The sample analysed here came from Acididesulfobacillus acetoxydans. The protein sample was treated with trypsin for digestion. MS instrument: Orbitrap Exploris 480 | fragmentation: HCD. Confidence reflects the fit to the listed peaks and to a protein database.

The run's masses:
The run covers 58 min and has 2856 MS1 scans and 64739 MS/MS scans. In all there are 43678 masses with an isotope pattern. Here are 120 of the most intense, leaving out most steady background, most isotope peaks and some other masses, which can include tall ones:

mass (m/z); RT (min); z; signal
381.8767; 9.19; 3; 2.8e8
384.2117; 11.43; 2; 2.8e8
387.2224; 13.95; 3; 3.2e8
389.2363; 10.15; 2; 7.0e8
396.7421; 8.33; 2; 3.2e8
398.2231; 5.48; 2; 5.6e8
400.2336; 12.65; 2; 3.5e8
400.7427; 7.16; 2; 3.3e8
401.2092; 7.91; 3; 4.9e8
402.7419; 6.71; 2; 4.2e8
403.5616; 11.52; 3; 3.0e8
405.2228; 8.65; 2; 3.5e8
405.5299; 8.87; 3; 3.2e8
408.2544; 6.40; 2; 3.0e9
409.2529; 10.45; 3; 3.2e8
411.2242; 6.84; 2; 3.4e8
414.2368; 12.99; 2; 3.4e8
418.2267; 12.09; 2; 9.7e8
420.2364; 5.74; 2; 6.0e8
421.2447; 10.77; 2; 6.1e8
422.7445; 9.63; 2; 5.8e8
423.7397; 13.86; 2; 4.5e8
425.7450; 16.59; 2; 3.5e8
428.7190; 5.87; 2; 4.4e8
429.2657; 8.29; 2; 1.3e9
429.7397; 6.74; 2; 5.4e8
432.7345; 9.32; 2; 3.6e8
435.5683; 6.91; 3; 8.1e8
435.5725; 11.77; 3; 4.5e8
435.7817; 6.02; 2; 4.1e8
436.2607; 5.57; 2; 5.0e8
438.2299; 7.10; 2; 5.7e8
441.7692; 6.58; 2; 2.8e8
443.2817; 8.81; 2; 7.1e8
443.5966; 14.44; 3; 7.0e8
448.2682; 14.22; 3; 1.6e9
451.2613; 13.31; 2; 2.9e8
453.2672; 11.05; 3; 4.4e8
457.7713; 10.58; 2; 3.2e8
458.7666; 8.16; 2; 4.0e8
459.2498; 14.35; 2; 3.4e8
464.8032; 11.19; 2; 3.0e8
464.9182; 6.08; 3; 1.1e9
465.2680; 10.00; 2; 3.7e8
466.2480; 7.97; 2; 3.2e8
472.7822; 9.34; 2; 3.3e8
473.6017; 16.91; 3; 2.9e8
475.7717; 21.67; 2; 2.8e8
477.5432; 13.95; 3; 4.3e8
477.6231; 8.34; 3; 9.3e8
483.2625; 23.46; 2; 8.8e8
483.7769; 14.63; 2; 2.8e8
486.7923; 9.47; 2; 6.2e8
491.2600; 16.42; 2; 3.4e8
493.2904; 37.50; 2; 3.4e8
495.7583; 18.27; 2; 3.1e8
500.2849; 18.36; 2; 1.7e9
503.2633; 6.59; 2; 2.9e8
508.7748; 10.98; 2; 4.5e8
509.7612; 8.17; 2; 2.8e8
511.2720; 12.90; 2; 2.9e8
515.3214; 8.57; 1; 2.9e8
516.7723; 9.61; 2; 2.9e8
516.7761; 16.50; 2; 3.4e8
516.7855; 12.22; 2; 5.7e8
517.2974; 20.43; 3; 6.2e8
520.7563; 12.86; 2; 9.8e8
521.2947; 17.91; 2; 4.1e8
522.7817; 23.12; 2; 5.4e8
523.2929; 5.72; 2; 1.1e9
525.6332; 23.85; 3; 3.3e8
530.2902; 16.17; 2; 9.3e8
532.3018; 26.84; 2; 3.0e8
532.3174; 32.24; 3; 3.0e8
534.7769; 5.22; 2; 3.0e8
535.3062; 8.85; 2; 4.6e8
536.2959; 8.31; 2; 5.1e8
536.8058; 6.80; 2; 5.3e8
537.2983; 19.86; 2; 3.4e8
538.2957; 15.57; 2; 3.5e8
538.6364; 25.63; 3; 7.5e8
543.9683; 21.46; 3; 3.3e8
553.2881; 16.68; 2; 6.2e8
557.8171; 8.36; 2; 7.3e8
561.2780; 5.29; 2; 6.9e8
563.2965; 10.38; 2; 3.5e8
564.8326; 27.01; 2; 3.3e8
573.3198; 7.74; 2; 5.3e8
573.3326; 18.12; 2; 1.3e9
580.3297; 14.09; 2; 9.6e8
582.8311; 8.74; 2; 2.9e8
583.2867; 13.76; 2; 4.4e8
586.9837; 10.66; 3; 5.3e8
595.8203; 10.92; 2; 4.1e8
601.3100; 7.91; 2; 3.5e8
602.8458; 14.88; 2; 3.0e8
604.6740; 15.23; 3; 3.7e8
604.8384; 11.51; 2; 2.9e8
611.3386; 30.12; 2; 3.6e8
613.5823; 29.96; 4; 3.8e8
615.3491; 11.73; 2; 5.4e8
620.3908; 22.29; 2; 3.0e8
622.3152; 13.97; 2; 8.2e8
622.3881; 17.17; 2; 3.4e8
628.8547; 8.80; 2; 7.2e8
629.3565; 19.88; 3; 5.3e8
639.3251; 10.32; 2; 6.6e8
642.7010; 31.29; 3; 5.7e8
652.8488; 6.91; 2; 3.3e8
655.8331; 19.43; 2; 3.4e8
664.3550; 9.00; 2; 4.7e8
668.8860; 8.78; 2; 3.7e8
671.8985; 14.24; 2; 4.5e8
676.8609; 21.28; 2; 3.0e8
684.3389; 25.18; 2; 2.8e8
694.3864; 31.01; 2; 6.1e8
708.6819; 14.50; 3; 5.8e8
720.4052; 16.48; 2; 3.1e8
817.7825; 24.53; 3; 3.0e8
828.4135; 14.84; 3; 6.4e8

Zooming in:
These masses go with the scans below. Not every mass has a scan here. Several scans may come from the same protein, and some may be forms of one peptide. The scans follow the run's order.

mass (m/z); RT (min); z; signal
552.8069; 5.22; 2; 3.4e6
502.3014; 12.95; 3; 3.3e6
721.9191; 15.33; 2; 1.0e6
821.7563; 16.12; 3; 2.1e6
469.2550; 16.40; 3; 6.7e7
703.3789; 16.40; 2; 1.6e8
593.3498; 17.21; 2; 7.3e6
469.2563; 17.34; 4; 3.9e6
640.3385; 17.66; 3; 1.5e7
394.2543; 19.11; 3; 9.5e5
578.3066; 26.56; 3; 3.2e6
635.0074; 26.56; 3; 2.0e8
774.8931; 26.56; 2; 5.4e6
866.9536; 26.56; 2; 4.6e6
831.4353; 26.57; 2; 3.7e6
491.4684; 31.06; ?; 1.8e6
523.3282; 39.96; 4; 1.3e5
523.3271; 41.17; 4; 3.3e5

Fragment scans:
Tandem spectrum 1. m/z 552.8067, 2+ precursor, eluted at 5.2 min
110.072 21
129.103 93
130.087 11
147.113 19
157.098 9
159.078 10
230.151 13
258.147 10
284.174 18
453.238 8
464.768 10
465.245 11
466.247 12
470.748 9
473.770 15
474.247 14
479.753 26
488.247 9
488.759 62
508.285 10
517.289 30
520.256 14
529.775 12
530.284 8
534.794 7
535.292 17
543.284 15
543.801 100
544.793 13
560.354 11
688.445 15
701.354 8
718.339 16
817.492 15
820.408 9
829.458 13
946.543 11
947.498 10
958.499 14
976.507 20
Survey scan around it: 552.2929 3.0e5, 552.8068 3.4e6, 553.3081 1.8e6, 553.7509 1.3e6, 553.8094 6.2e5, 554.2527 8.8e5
Fragment annotation:
147.11	y(1)
560.35	y(4)
688.45	y(5)
817.49	y(6)
946.54	y(7)
473.77	y(7)(2+)
517.29	y(8)(2+)
159.08	b(2)
701.35	b(6)
829.46	b(7)
958.50	b(8)
479.75	b(8)(2+)
129.10	y(1)-H2O
130.09	y(1)-NH3
258.15	y(2)-H2O
464.77	y(7)-H2O(2+)
508.29	y(8)-H2O(2+)
470.75	b(8)-H2O(2+)
543.80	prec-H2O(2+)
Sequences that fit:
- ASEEKRKEK: near certain, 99%
From: Large ribosomal subunit protein bL9 (rplI, A0A8S0Y1P9)

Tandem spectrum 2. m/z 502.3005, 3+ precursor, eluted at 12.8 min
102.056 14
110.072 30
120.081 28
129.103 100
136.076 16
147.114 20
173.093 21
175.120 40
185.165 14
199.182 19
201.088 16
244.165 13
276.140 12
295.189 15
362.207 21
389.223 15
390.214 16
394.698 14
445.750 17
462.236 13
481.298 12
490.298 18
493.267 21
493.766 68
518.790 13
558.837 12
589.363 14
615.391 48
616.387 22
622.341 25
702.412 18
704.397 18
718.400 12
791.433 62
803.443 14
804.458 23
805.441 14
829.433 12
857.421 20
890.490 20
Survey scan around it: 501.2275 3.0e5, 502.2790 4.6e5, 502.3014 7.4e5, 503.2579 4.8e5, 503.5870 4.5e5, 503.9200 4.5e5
Fragment annotation:
147.11	y(1)
362.21	y(4)
490.30	y(5)
589.36	y(6)
295.19	y(6)(2+)
704.40	y(7)
791.43	y(8)
890.49	y(9)
445.75	y(9)(2+)
558.84	y(11)(2+)
276.14	b(2)
389.22	b(3)
615.39	b(5)
129.10	y(1)-H2O
173.09	y(4)-NH3(2+)
Sequences that fit:
- M[Oxidation]KIILVSDVKGTGK: near certain, 99%
From: Large ribosomal subunit protein bL9 (rplI, A0A8S0Y1P9)

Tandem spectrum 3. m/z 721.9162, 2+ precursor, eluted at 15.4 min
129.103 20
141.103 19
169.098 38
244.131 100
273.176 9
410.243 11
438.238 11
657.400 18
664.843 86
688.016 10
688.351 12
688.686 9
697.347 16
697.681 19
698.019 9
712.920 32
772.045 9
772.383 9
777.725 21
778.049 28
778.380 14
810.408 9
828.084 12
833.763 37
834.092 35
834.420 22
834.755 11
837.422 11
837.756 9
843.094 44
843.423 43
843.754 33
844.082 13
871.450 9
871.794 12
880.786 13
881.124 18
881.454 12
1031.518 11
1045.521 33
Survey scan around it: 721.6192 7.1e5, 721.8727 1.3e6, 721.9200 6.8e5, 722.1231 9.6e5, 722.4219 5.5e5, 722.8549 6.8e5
Fragment annotation:
657.40	y(12)(2+)
129.10	y(1)-H2O
712.92	prec-H2O(2+)
Sequences that fit:
- EKEKQLALDLAGK: toss-up, 60%
From: Large ribosomal subunit protein bL9 (rplI, A0A8S0Y1P9), if the peptide is right

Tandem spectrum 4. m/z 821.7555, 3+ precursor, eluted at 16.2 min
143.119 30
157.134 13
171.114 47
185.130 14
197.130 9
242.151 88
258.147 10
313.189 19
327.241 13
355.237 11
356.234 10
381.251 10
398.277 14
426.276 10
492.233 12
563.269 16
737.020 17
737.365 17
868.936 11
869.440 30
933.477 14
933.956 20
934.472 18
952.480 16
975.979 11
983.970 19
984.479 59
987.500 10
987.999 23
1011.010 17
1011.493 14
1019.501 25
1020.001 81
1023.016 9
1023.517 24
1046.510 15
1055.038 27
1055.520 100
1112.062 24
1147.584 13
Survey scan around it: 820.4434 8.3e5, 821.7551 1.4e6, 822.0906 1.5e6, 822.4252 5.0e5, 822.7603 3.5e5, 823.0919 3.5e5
Fragment annotation:
492.23	y(4)
563.27	y(5)
868.94	y(15)(2+)
983.97	y(17)(2+)
1019.50	y(18)(2+)
171.11	b(2)
242.15	b(3)
355.24	b(4)
426.28	b(5)
258.15	y(2)-H2O
987.50	y(18)-CH4SO(2+)
1046.51	y(19)-NH3(2+)
143.12	a(2)
327.24	a(4)
398.28	a(5)
988.00	y(18)-CH4SO(2+)+i
Sequences that fit:
- GLALAATESNM[Oxidation]QDLVNKKASEEK: very likely, 90%
From: Large ribosomal subunit protein bL9 (rplI, A0A8S0Y1P9)

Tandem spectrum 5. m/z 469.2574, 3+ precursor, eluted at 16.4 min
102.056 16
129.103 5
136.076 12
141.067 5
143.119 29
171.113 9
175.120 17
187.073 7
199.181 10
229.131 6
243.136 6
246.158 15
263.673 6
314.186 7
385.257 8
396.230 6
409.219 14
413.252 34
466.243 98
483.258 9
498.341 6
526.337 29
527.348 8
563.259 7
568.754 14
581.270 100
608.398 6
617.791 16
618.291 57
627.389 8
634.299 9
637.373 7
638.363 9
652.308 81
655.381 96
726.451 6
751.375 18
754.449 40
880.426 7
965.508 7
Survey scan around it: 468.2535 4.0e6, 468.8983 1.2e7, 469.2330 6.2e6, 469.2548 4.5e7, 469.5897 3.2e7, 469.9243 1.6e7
Fragment annotation:
175.12	y(1)
246.16	y(2)
409.22	y(3)
466.24	y(4)
581.27	y(5)
652.31	y(6)
751.38	y(7)
880.43	y(8)
314.19	b(3)
413.25	b(4)
526.34	b(5)
263.67	b(5)(2+)
655.38	b(6)
754.45	b(7)
229.13	y(2)-NH3
563.26	y(5)-H2O
634.30	y(6)-H2O
396.23	b(4)-NH3
637.37	b(6)-H2O
385.26	a(4)
498.34	a(5)
627.39	a(6)
726.45	a(7)
143.12	internal VA-CO
171.11	internal VA
187.07	internal AD
243.14	internal LE
102.06	imm(E)
136.08	imm(Y)
Sequences that fit:
- KGQVLEVADGYAR: near certain, 99%
From: Large ribosomal subunit protein bL9 (rplI, A0A8S0Y1P9)

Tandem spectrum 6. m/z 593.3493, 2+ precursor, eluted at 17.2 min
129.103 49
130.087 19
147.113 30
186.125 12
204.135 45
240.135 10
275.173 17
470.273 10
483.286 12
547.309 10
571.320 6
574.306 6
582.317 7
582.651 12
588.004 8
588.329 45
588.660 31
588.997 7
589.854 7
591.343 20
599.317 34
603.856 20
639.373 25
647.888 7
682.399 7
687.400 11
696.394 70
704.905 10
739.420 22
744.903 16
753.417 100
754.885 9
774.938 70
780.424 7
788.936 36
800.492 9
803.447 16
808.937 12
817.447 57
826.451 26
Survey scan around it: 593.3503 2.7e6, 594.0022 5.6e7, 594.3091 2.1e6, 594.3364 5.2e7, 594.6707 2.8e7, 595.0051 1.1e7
Fragment annotation:
147.11	y(1)
204.14	y(2)
275.17	y(3)
800.49	y(8)
129.10	y(1)-H2O
130.09	y(1)-NH3
186.13	y(2)-H2O
240.14	b(2)-H2O
780.42	b(7)-H2O
Sequences that fit:
- EKQLALDLAGK: near certain, 99%
From: Large ribosomal subunit protein bL9 (rplI, A0A8S0Y1P9)

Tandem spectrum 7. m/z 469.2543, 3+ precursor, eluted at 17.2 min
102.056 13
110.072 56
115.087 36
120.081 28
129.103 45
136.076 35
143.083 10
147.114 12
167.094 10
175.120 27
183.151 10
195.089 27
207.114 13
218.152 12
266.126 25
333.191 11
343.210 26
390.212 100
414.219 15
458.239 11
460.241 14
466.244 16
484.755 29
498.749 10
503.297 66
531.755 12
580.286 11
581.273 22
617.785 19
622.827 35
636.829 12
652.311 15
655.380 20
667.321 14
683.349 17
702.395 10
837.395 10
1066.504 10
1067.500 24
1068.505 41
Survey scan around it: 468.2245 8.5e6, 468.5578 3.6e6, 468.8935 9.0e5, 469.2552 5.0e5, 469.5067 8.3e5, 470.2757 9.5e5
The same precursor as scan 5. The peaks in common include that scan's b(6), y(1), y(4), y(5) and y(6).
Fragment annotation:
175.12	y(1)
466.24	y(4)
581.27	y(5)
652.31	y(6)
655.38	b(6)
102.06	imm(E)
136.08	imm(Y)
Sequences that fit:
- KGQVLEVADGYAR: very likely, 90%
From: Large ribosomal subunit protein bL9 (rplI, A0A8S0Y1P9)
Probable second peptide in the scan: YLHEGGYKGGPIVIGSAR [z=4] - y(3) 333.19, y(4) 390.21, b(3) 414.22, y(5) 503.30

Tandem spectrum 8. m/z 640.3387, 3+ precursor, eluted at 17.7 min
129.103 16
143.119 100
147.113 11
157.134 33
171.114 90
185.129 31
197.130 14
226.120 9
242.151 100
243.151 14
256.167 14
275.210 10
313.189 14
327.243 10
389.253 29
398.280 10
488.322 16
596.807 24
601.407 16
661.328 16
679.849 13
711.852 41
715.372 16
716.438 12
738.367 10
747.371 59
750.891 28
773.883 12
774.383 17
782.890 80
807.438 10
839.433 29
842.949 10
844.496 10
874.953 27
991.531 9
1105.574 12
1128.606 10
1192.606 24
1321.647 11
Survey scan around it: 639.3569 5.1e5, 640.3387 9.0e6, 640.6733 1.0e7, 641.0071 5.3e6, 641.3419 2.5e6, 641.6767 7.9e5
Compared with scan 4, this peptide measures about 544.25 Da lighter. The peaks in common include scan 4's b(2) and b(3). Shifted by that mass, divided by the ion's charge: that scan's y(15)(2+) to 596.81 (y(10)(2+) here), y(17)(2+) to 711.85 (y(12)(2+) here), y(18)(2+) to 747.37 (y(13)(2+) here).
Fragment annotation:
147.11	y(1)
275.21	y(2)
389.25	y(3)
488.32	y(4)
601.41	y(5)
716.44	y(6)
844.50	y(7)
991.53	y(8)
1105.57	y(9)
1192.61	y(10)
596.81	y(10)(2+)
1321.65	y(11)
661.33	y(11)(2+)
711.85	y(12)(2+)
747.37	y(13)(2+)
782.89	y(14)(2+)
839.43	y(15)(2+)
874.95	y(16)(2+)
171.11	b(2)
242.15	b(3)
129.10	y(1)-H2O
1128.61	y(10)-CH4SO
679.85	y(12)-CH4SO(2+)
715.37	y(13)-CH4SO(2+)
738.37	y(13)-H2O(2+)
750.89	y(14)-CH4SO(2+)
773.88	y(14)-H2O(2+)
774.38	y(14)-NH3(2+)
807.44	y(15)-CH4SO(2+)
842.95	y(16)-CH4SO(2+)
143.12	a(2)
157.13	internal LA-CO
185.13	internal LA
256.17	internal ALA
Sequences that fit:
- GLALAATESNM[Oxidation]QDLVNKK: near certain, 99%
From: Large ribosomal subunit protein bL9 (rplI, A0A8S0Y1P9)

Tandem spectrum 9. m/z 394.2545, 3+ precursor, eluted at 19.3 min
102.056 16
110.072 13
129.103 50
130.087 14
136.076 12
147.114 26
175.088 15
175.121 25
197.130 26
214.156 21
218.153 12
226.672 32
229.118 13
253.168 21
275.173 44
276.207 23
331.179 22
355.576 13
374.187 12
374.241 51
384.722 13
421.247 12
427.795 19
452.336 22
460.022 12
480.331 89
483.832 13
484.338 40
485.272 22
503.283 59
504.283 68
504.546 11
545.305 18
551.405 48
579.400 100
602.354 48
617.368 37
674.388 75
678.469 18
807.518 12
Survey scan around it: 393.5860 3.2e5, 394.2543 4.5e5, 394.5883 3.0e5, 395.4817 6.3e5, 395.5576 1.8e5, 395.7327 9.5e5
Fragment annotation:
147.11	y(1)
218.15	y(2)
275.17	y(3)
374.24	y(4)
503.28	y(5)
602.35	y(6)
480.33	b(4)
579.40	b(5)
678.47	b(6)
807.52	b(7)
129.10	y(1)-H2O
130.09	y(1)-NH3
485.27	y(5)-H2O
253.17	b(2)-NH3
175.12	b(3)-H2O(2+)
452.34	a(4)
551.41	a(5)
229.12	internal VE
102.06	imm(E)
Sequences that fit:
- LRPLVVEVGAK: near certain, 99%
From: Large ribosomal subunit protein bL9 (rplI, A0A8S0Y1P9)

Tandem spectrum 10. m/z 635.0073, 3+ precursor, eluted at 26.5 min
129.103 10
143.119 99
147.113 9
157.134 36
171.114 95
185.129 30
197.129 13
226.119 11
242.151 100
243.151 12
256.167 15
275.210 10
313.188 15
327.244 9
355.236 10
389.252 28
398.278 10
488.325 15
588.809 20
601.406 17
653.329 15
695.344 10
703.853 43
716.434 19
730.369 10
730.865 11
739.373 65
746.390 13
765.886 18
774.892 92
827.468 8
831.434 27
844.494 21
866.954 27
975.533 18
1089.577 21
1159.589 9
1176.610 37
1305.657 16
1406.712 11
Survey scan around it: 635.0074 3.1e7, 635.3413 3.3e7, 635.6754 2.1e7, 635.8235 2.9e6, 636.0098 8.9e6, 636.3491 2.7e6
Against scan 8, the neutral mass is about 15.99 Da lighter. The peaks in common include scan 8's b(3), y(1), y(2), y(3), y(4), y(5), y(6) and y(7). Shifted by that mass, divided by the ion's charge: scan 8's y(8) to 975.53, y(9) to 1089.58, y(10) to 1176.61, y(10)(2+) to 588.81, y(11) to 1305.66.
Fragment annotation:
147.11	y(1)
275.21	y(2)
389.25	y(3)
488.33	y(4)
601.41	y(5)
716.43	y(6)
844.49	y(7)
975.53	y(8)
1089.58	y(9)
1176.61	y(10)
588.81	y(10)(2+)
1305.66	y(11)
653.33	y(11)(2+)
1406.71	y(12)
703.85	y(12)(2+)
739.37	y(13)(2+)
774.89	y(14)(2+)
831.43	y(15)(2+)
866.95	y(16)(2+)
171.11	b(2)
242.15	b(3)
355.24	b(4)
129.10	y(1)-H2O
827.47	y(7)-NH3
1159.59	y(10)-NH3
695.34	y(12)-NH3(2+)
730.37	y(13)-H2O(2+)
730.87	y(13)-NH3(2+)
765.89	y(14)-H2O(2+)
143.12	a(2)
327.24	a(4)
157.13	internal LA-CO
185.13	internal LA
256.17	internal ALA
Sequences that fit:
- GLALAATESNMQDLVNKK: near certain, 99%
From: Large ribosomal subunit protein bL9 (rplI, A0A8S0Y1P9)

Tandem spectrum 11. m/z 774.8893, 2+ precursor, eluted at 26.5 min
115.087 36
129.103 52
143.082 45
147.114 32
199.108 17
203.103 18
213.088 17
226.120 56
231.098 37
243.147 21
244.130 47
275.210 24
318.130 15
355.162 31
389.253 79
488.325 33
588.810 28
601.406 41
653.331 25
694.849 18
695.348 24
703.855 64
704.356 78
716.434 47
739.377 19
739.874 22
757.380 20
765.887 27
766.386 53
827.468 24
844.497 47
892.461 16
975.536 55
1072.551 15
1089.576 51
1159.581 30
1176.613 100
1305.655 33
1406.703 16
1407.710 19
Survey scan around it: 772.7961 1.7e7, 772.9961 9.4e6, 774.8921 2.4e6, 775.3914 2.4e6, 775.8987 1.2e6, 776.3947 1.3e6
Compared with scan 10, the neutral mass is about 354.24 Da lighter. The two peak together, so the shorter may have broken off the longer in the ion source. Shared peaks include that scan's y(9), y(10), y(10)(2+), y(11), y(11)(2+), y(12), y(12)(2+) and y(13)(2+).
Fragment annotation:
147.11	y(1)
275.21	y(2)
389.25	y(3)
488.33	y(4)
601.41	y(5)
716.43	y(6)
844.50	y(7)
975.54	y(8)
1089.58	y(9)
1176.61	y(10)
588.81	y(10)(2+)
1305.66	y(11)
653.33	y(11)(2+)
1406.70	y(12)
703.86	y(12)(2+)
739.38	y(13)(2+)
143.08	b(2)
244.13	b(3)
129.10	y(1)-H2O
827.47	y(7)-NH3
1072.55	y(9)-NH3
1159.58	y(10)-NH3
694.85	y(12)-H2O(2+)
695.35	y(12)-NH3(2+)
226.12	b(3)-H2O
355.16	b(4)-H2O
115.09	a(2)
765.89	prec-H2O(2+)
766.39	prec-NH3(2+)
203.10	internal TE-CO
213.09	internal TE-H2O
231.10	internal TE
243.15	internal NK
318.13	internal TES
704.36	y(12)(2+)+i
739.87	y(13)(2+)+i
1407.71	y(12)+i
Sequences that fit:
- AATESNMQDLVNKK: near certain, 99%
From: Large ribosomal subunit protein bL9 (rplI, A0A8S0Y1P9)

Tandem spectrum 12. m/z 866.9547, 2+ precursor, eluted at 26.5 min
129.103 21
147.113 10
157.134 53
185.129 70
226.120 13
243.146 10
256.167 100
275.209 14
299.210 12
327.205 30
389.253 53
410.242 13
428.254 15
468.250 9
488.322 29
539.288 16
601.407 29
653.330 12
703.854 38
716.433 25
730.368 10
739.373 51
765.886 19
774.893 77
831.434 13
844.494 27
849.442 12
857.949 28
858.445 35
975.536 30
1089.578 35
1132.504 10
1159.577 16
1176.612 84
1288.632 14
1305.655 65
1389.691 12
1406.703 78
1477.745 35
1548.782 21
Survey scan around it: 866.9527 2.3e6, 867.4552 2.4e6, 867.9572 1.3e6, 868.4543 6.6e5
Relative to scan 10, this peptide measures about 170.11 Da lighter. The two peak together, so the shorter may have broken off the longer in the ion source. The peaks in common include scan 10's y(10), y(11), y(11)(2+), y(12), y(12)(2+), y(13)(2+), y(14)(2+) and y(15)(2+). Moved by the same mass: that scan's b(4) to 185.13 (b(2) here).
Fragment annotation:
147.11	y(1)
275.21	y(2)
389.25	y(3)
488.32	y(4)
601.41	y(5)
716.43	y(6)
844.49	y(7)
975.54	y(8)
1089.58	y(9)
1176.61	y(10)
1305.66	y(11)
653.33	y(11)(2+)
1406.70	y(12)
703.85	y(12)(2+)
1477.75	y(13)
739.37	y(13)(2+)
1548.78	y(14)
774.89	y(14)(2+)
831.43	y(15)(2+)
185.13	b(2)
256.17	b(3)
327.21	b(4)
428.25	b(5)
1132.50	b(11)
129.10	y(1)-H2O
1159.58	y(10)-NH3
1288.63	y(11)-NH3
730.37	y(13)-H2O(2+)
765.89	y(14)-H2O(2+)
410.24	b(5)-H2O
539.29	b(6)-H2O
157.13	a(2)
299.21	a(4)
857.95	prec-H2O(2+)
858.45	prec-NH3(2+)
243.15	internal NK
Sequences that fit:
- ALAATESNMQDLVNKK: near certain, 99%
From: Large ribosomal subunit protein bL9 (rplI, A0A8S0Y1P9)

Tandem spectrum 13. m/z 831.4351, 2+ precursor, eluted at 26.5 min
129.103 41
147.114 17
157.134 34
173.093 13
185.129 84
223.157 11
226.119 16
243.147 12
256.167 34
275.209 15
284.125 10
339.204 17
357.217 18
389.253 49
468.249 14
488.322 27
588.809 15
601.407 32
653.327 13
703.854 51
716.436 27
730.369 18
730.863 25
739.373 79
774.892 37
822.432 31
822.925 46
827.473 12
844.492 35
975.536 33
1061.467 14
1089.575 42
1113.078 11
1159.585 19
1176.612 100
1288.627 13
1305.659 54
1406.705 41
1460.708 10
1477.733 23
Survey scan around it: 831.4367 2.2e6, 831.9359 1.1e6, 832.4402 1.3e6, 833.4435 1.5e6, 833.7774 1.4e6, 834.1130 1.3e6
Against scan 12, the neutral mass is about 71.04 Da lighter. The two peak together, so the shorter may have broken off the longer in the ion source. Shared peaks include scan 12's y(10), y(11), y(11)(2+), y(12), y(12)(2+), y(13), y(13)(2+) and y(14)(2+). Shifted by that mass: that scan's b(3) to 185.13 (b(2) here), b(4) to 256.17 (b(3) here), b(5) to 357.22 (b(4) here), b(11) to 1061.47 (b(10) here).
Fragment annotation:
147.11	y(1)
275.21	y(2)
389.25	y(3)
488.32	y(4)
601.41	y(5)
716.44	y(6)
844.49	y(7)
975.54	y(8)
1089.58	y(9)
1176.61	y(10)
588.81	y(10)(2+)
1305.66	y(11)
653.33	y(11)(2+)
1406.71	y(12)
703.85	y(12)(2+)
1477.73	y(13)
739.37	y(13)(2+)
774.89	y(14)(2+)
185.13	b(2)
256.17	b(3)
357.22	b(4)
1061.47	b(10)
129.10	y(1)-H2O
827.47	y(7)-NH3
1159.59	y(10)-NH3
1288.63	y(11)-NH3
1460.71	y(13)-NH3
730.37	y(13)-H2O(2+)
730.86	y(13)-NH3(2+)
339.20	b(4)-H2O
468.25	b(5)-H2O
157.13	a(2)
822.43	prec-H2O(2+)
822.93	prec-NH3(2+)
173.09	internal AT
243.15	internal NK
Sequences that fit:
- LAATESNMQDLVNKK: near certain, 99%
From: Large ribosomal subunit protein bL9 (rplI, A0A8S0Y1P9)

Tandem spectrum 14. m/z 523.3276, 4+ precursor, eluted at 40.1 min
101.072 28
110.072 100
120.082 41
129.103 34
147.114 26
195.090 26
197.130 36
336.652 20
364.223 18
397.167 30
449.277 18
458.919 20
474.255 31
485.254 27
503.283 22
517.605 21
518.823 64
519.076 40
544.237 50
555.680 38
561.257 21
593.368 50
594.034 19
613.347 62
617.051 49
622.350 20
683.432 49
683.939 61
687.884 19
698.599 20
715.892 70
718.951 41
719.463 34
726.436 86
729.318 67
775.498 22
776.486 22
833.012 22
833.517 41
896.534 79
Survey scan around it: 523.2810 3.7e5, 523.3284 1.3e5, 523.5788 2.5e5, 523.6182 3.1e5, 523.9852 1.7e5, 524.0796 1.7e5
Fragment annotation:
147.11	y(1)
503.28	y(5)
683.43	y(13)(2+)
718.95	y(14)(2+)
775.50	y(15)(2+)
833.01	y(16)(2+)
555.68	y(16)(3+)
593.37	y(17)(3+)
617.05	y(18)(3+)
129.10	y(1)-H2O
101.07	a(1)
518.82	prec-H2O(4+)
519.08	prec-NH3(4+)
683.94	y(13)(2+)+i
833.52	y(16)(2+)+i
Sequences that fit:
- QLALDLAGKLRPLVVEVGAK: very likely, 90%
From: Large ribosomal subunit protein bL9 (rplI, A0A8S0Y1P9)
Probable second peptide in the scan: HGMAFQGLLKRYF [z=3] - b(2) 195.09, b(4) 397.17, y(3) 485.25, b(5) 544.24, y(4) 613.35, y(5) 726.44, b(7) 729.32

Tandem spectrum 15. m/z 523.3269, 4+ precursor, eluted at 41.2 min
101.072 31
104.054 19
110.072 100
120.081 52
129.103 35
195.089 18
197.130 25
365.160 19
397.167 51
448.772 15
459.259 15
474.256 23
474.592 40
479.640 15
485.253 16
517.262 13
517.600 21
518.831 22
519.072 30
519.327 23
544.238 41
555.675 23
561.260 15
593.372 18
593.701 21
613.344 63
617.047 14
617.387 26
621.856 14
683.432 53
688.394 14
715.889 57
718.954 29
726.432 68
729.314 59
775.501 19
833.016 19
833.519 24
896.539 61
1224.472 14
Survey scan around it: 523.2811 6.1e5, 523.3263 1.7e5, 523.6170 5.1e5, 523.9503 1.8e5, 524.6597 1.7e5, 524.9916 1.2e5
Same precursor as scan 14. Shared peaks include scan 14's y(13)(2+), y(14)(2+), y(15)(2+), y(16)(2+), y(16)(3+), y(17)(3+) and y(18)(3+).
Fragment annotation:
683.43	y(13)(2+)
718.95	y(14)(2+)
479.64	y(14)(3+)
775.50	y(15)(2+)
833.02	y(16)(2+)
555.68	y(16)(3+)
593.37	y(17)(3+)
617.05	y(18)(3+)
129.10	y(1)-H2O
101.07	a(1)
518.83	prec-H2O(4+)
519.07	prec-NH3(4+)
519.33	prec-NH3(4+)+i
593.70	y(17)(3+)+i
617.39	y(18)(3+)+i
833.52	y(16)(2+)+i
Sequences that fit:
- QLALDLAGKLRPLVVEVGAK: very likely, 90%
From: Large ribosomal subunit protein bL9 (rplI, A0A8S0Y1P9)
Probable second peptide in the scan: HGMAFQGLLKRYF [z=3] - b(2) 195.09, b(4) 397.17, y(3) 485.25, b(5) 544.24, y(4) 613.34, y(5) 726.43, b(7) 729.31, y(7) 896.54

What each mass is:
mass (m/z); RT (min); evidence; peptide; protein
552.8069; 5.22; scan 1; ASEEKRKEK; rplI
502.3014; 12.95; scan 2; M[Oxidation]KIILVSDVKGTGK; rplI
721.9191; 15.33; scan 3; EKEKQLALDLAGK (uncertain); rplI, if the peptide is right
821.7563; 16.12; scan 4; GLALAATESNM[Oxidation]QDLVNKKASEEK; rplI
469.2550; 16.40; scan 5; KGQVLEVADGYAR; rplI
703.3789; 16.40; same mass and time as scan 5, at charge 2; KGQVLEVADGYAR; rplI
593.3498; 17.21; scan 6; EKQLALDLAGK; rplI
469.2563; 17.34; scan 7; KGQVLEVADGYAR; rplI
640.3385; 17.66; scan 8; GLALAATESNM[Oxidation]QDLVNKK; rplI
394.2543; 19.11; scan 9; LRPLVVEVGAK; rplI
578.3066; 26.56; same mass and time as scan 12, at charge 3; ALAATESNMQDLVNKK; rplI
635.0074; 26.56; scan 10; GLALAATESNMQDLVNKK; rplI
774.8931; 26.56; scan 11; AATESNMQDLVNKK; rplI
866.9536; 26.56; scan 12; ALAATESNMQDLVNKK; rplI
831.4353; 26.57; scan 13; LAATESNMQDLVNKK; rplI
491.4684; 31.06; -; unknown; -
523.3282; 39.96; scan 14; QLALDLAGKLRPLVVEVGAK; rplI
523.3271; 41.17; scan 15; QLALDLAGKLRPLVVEVGAK; rplI

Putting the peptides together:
- Scans 1, 2, 4, 5, 6, 7, 8, 9, 10, 11, 12, 13, 14 and 15: 11 peptides of Large ribosomal subunit protein bL9 (rplI, A0A8S0Y1P9). These scans cover residues 1-27 and 34-82 of its 148 residues. Scan 3 may belong here too.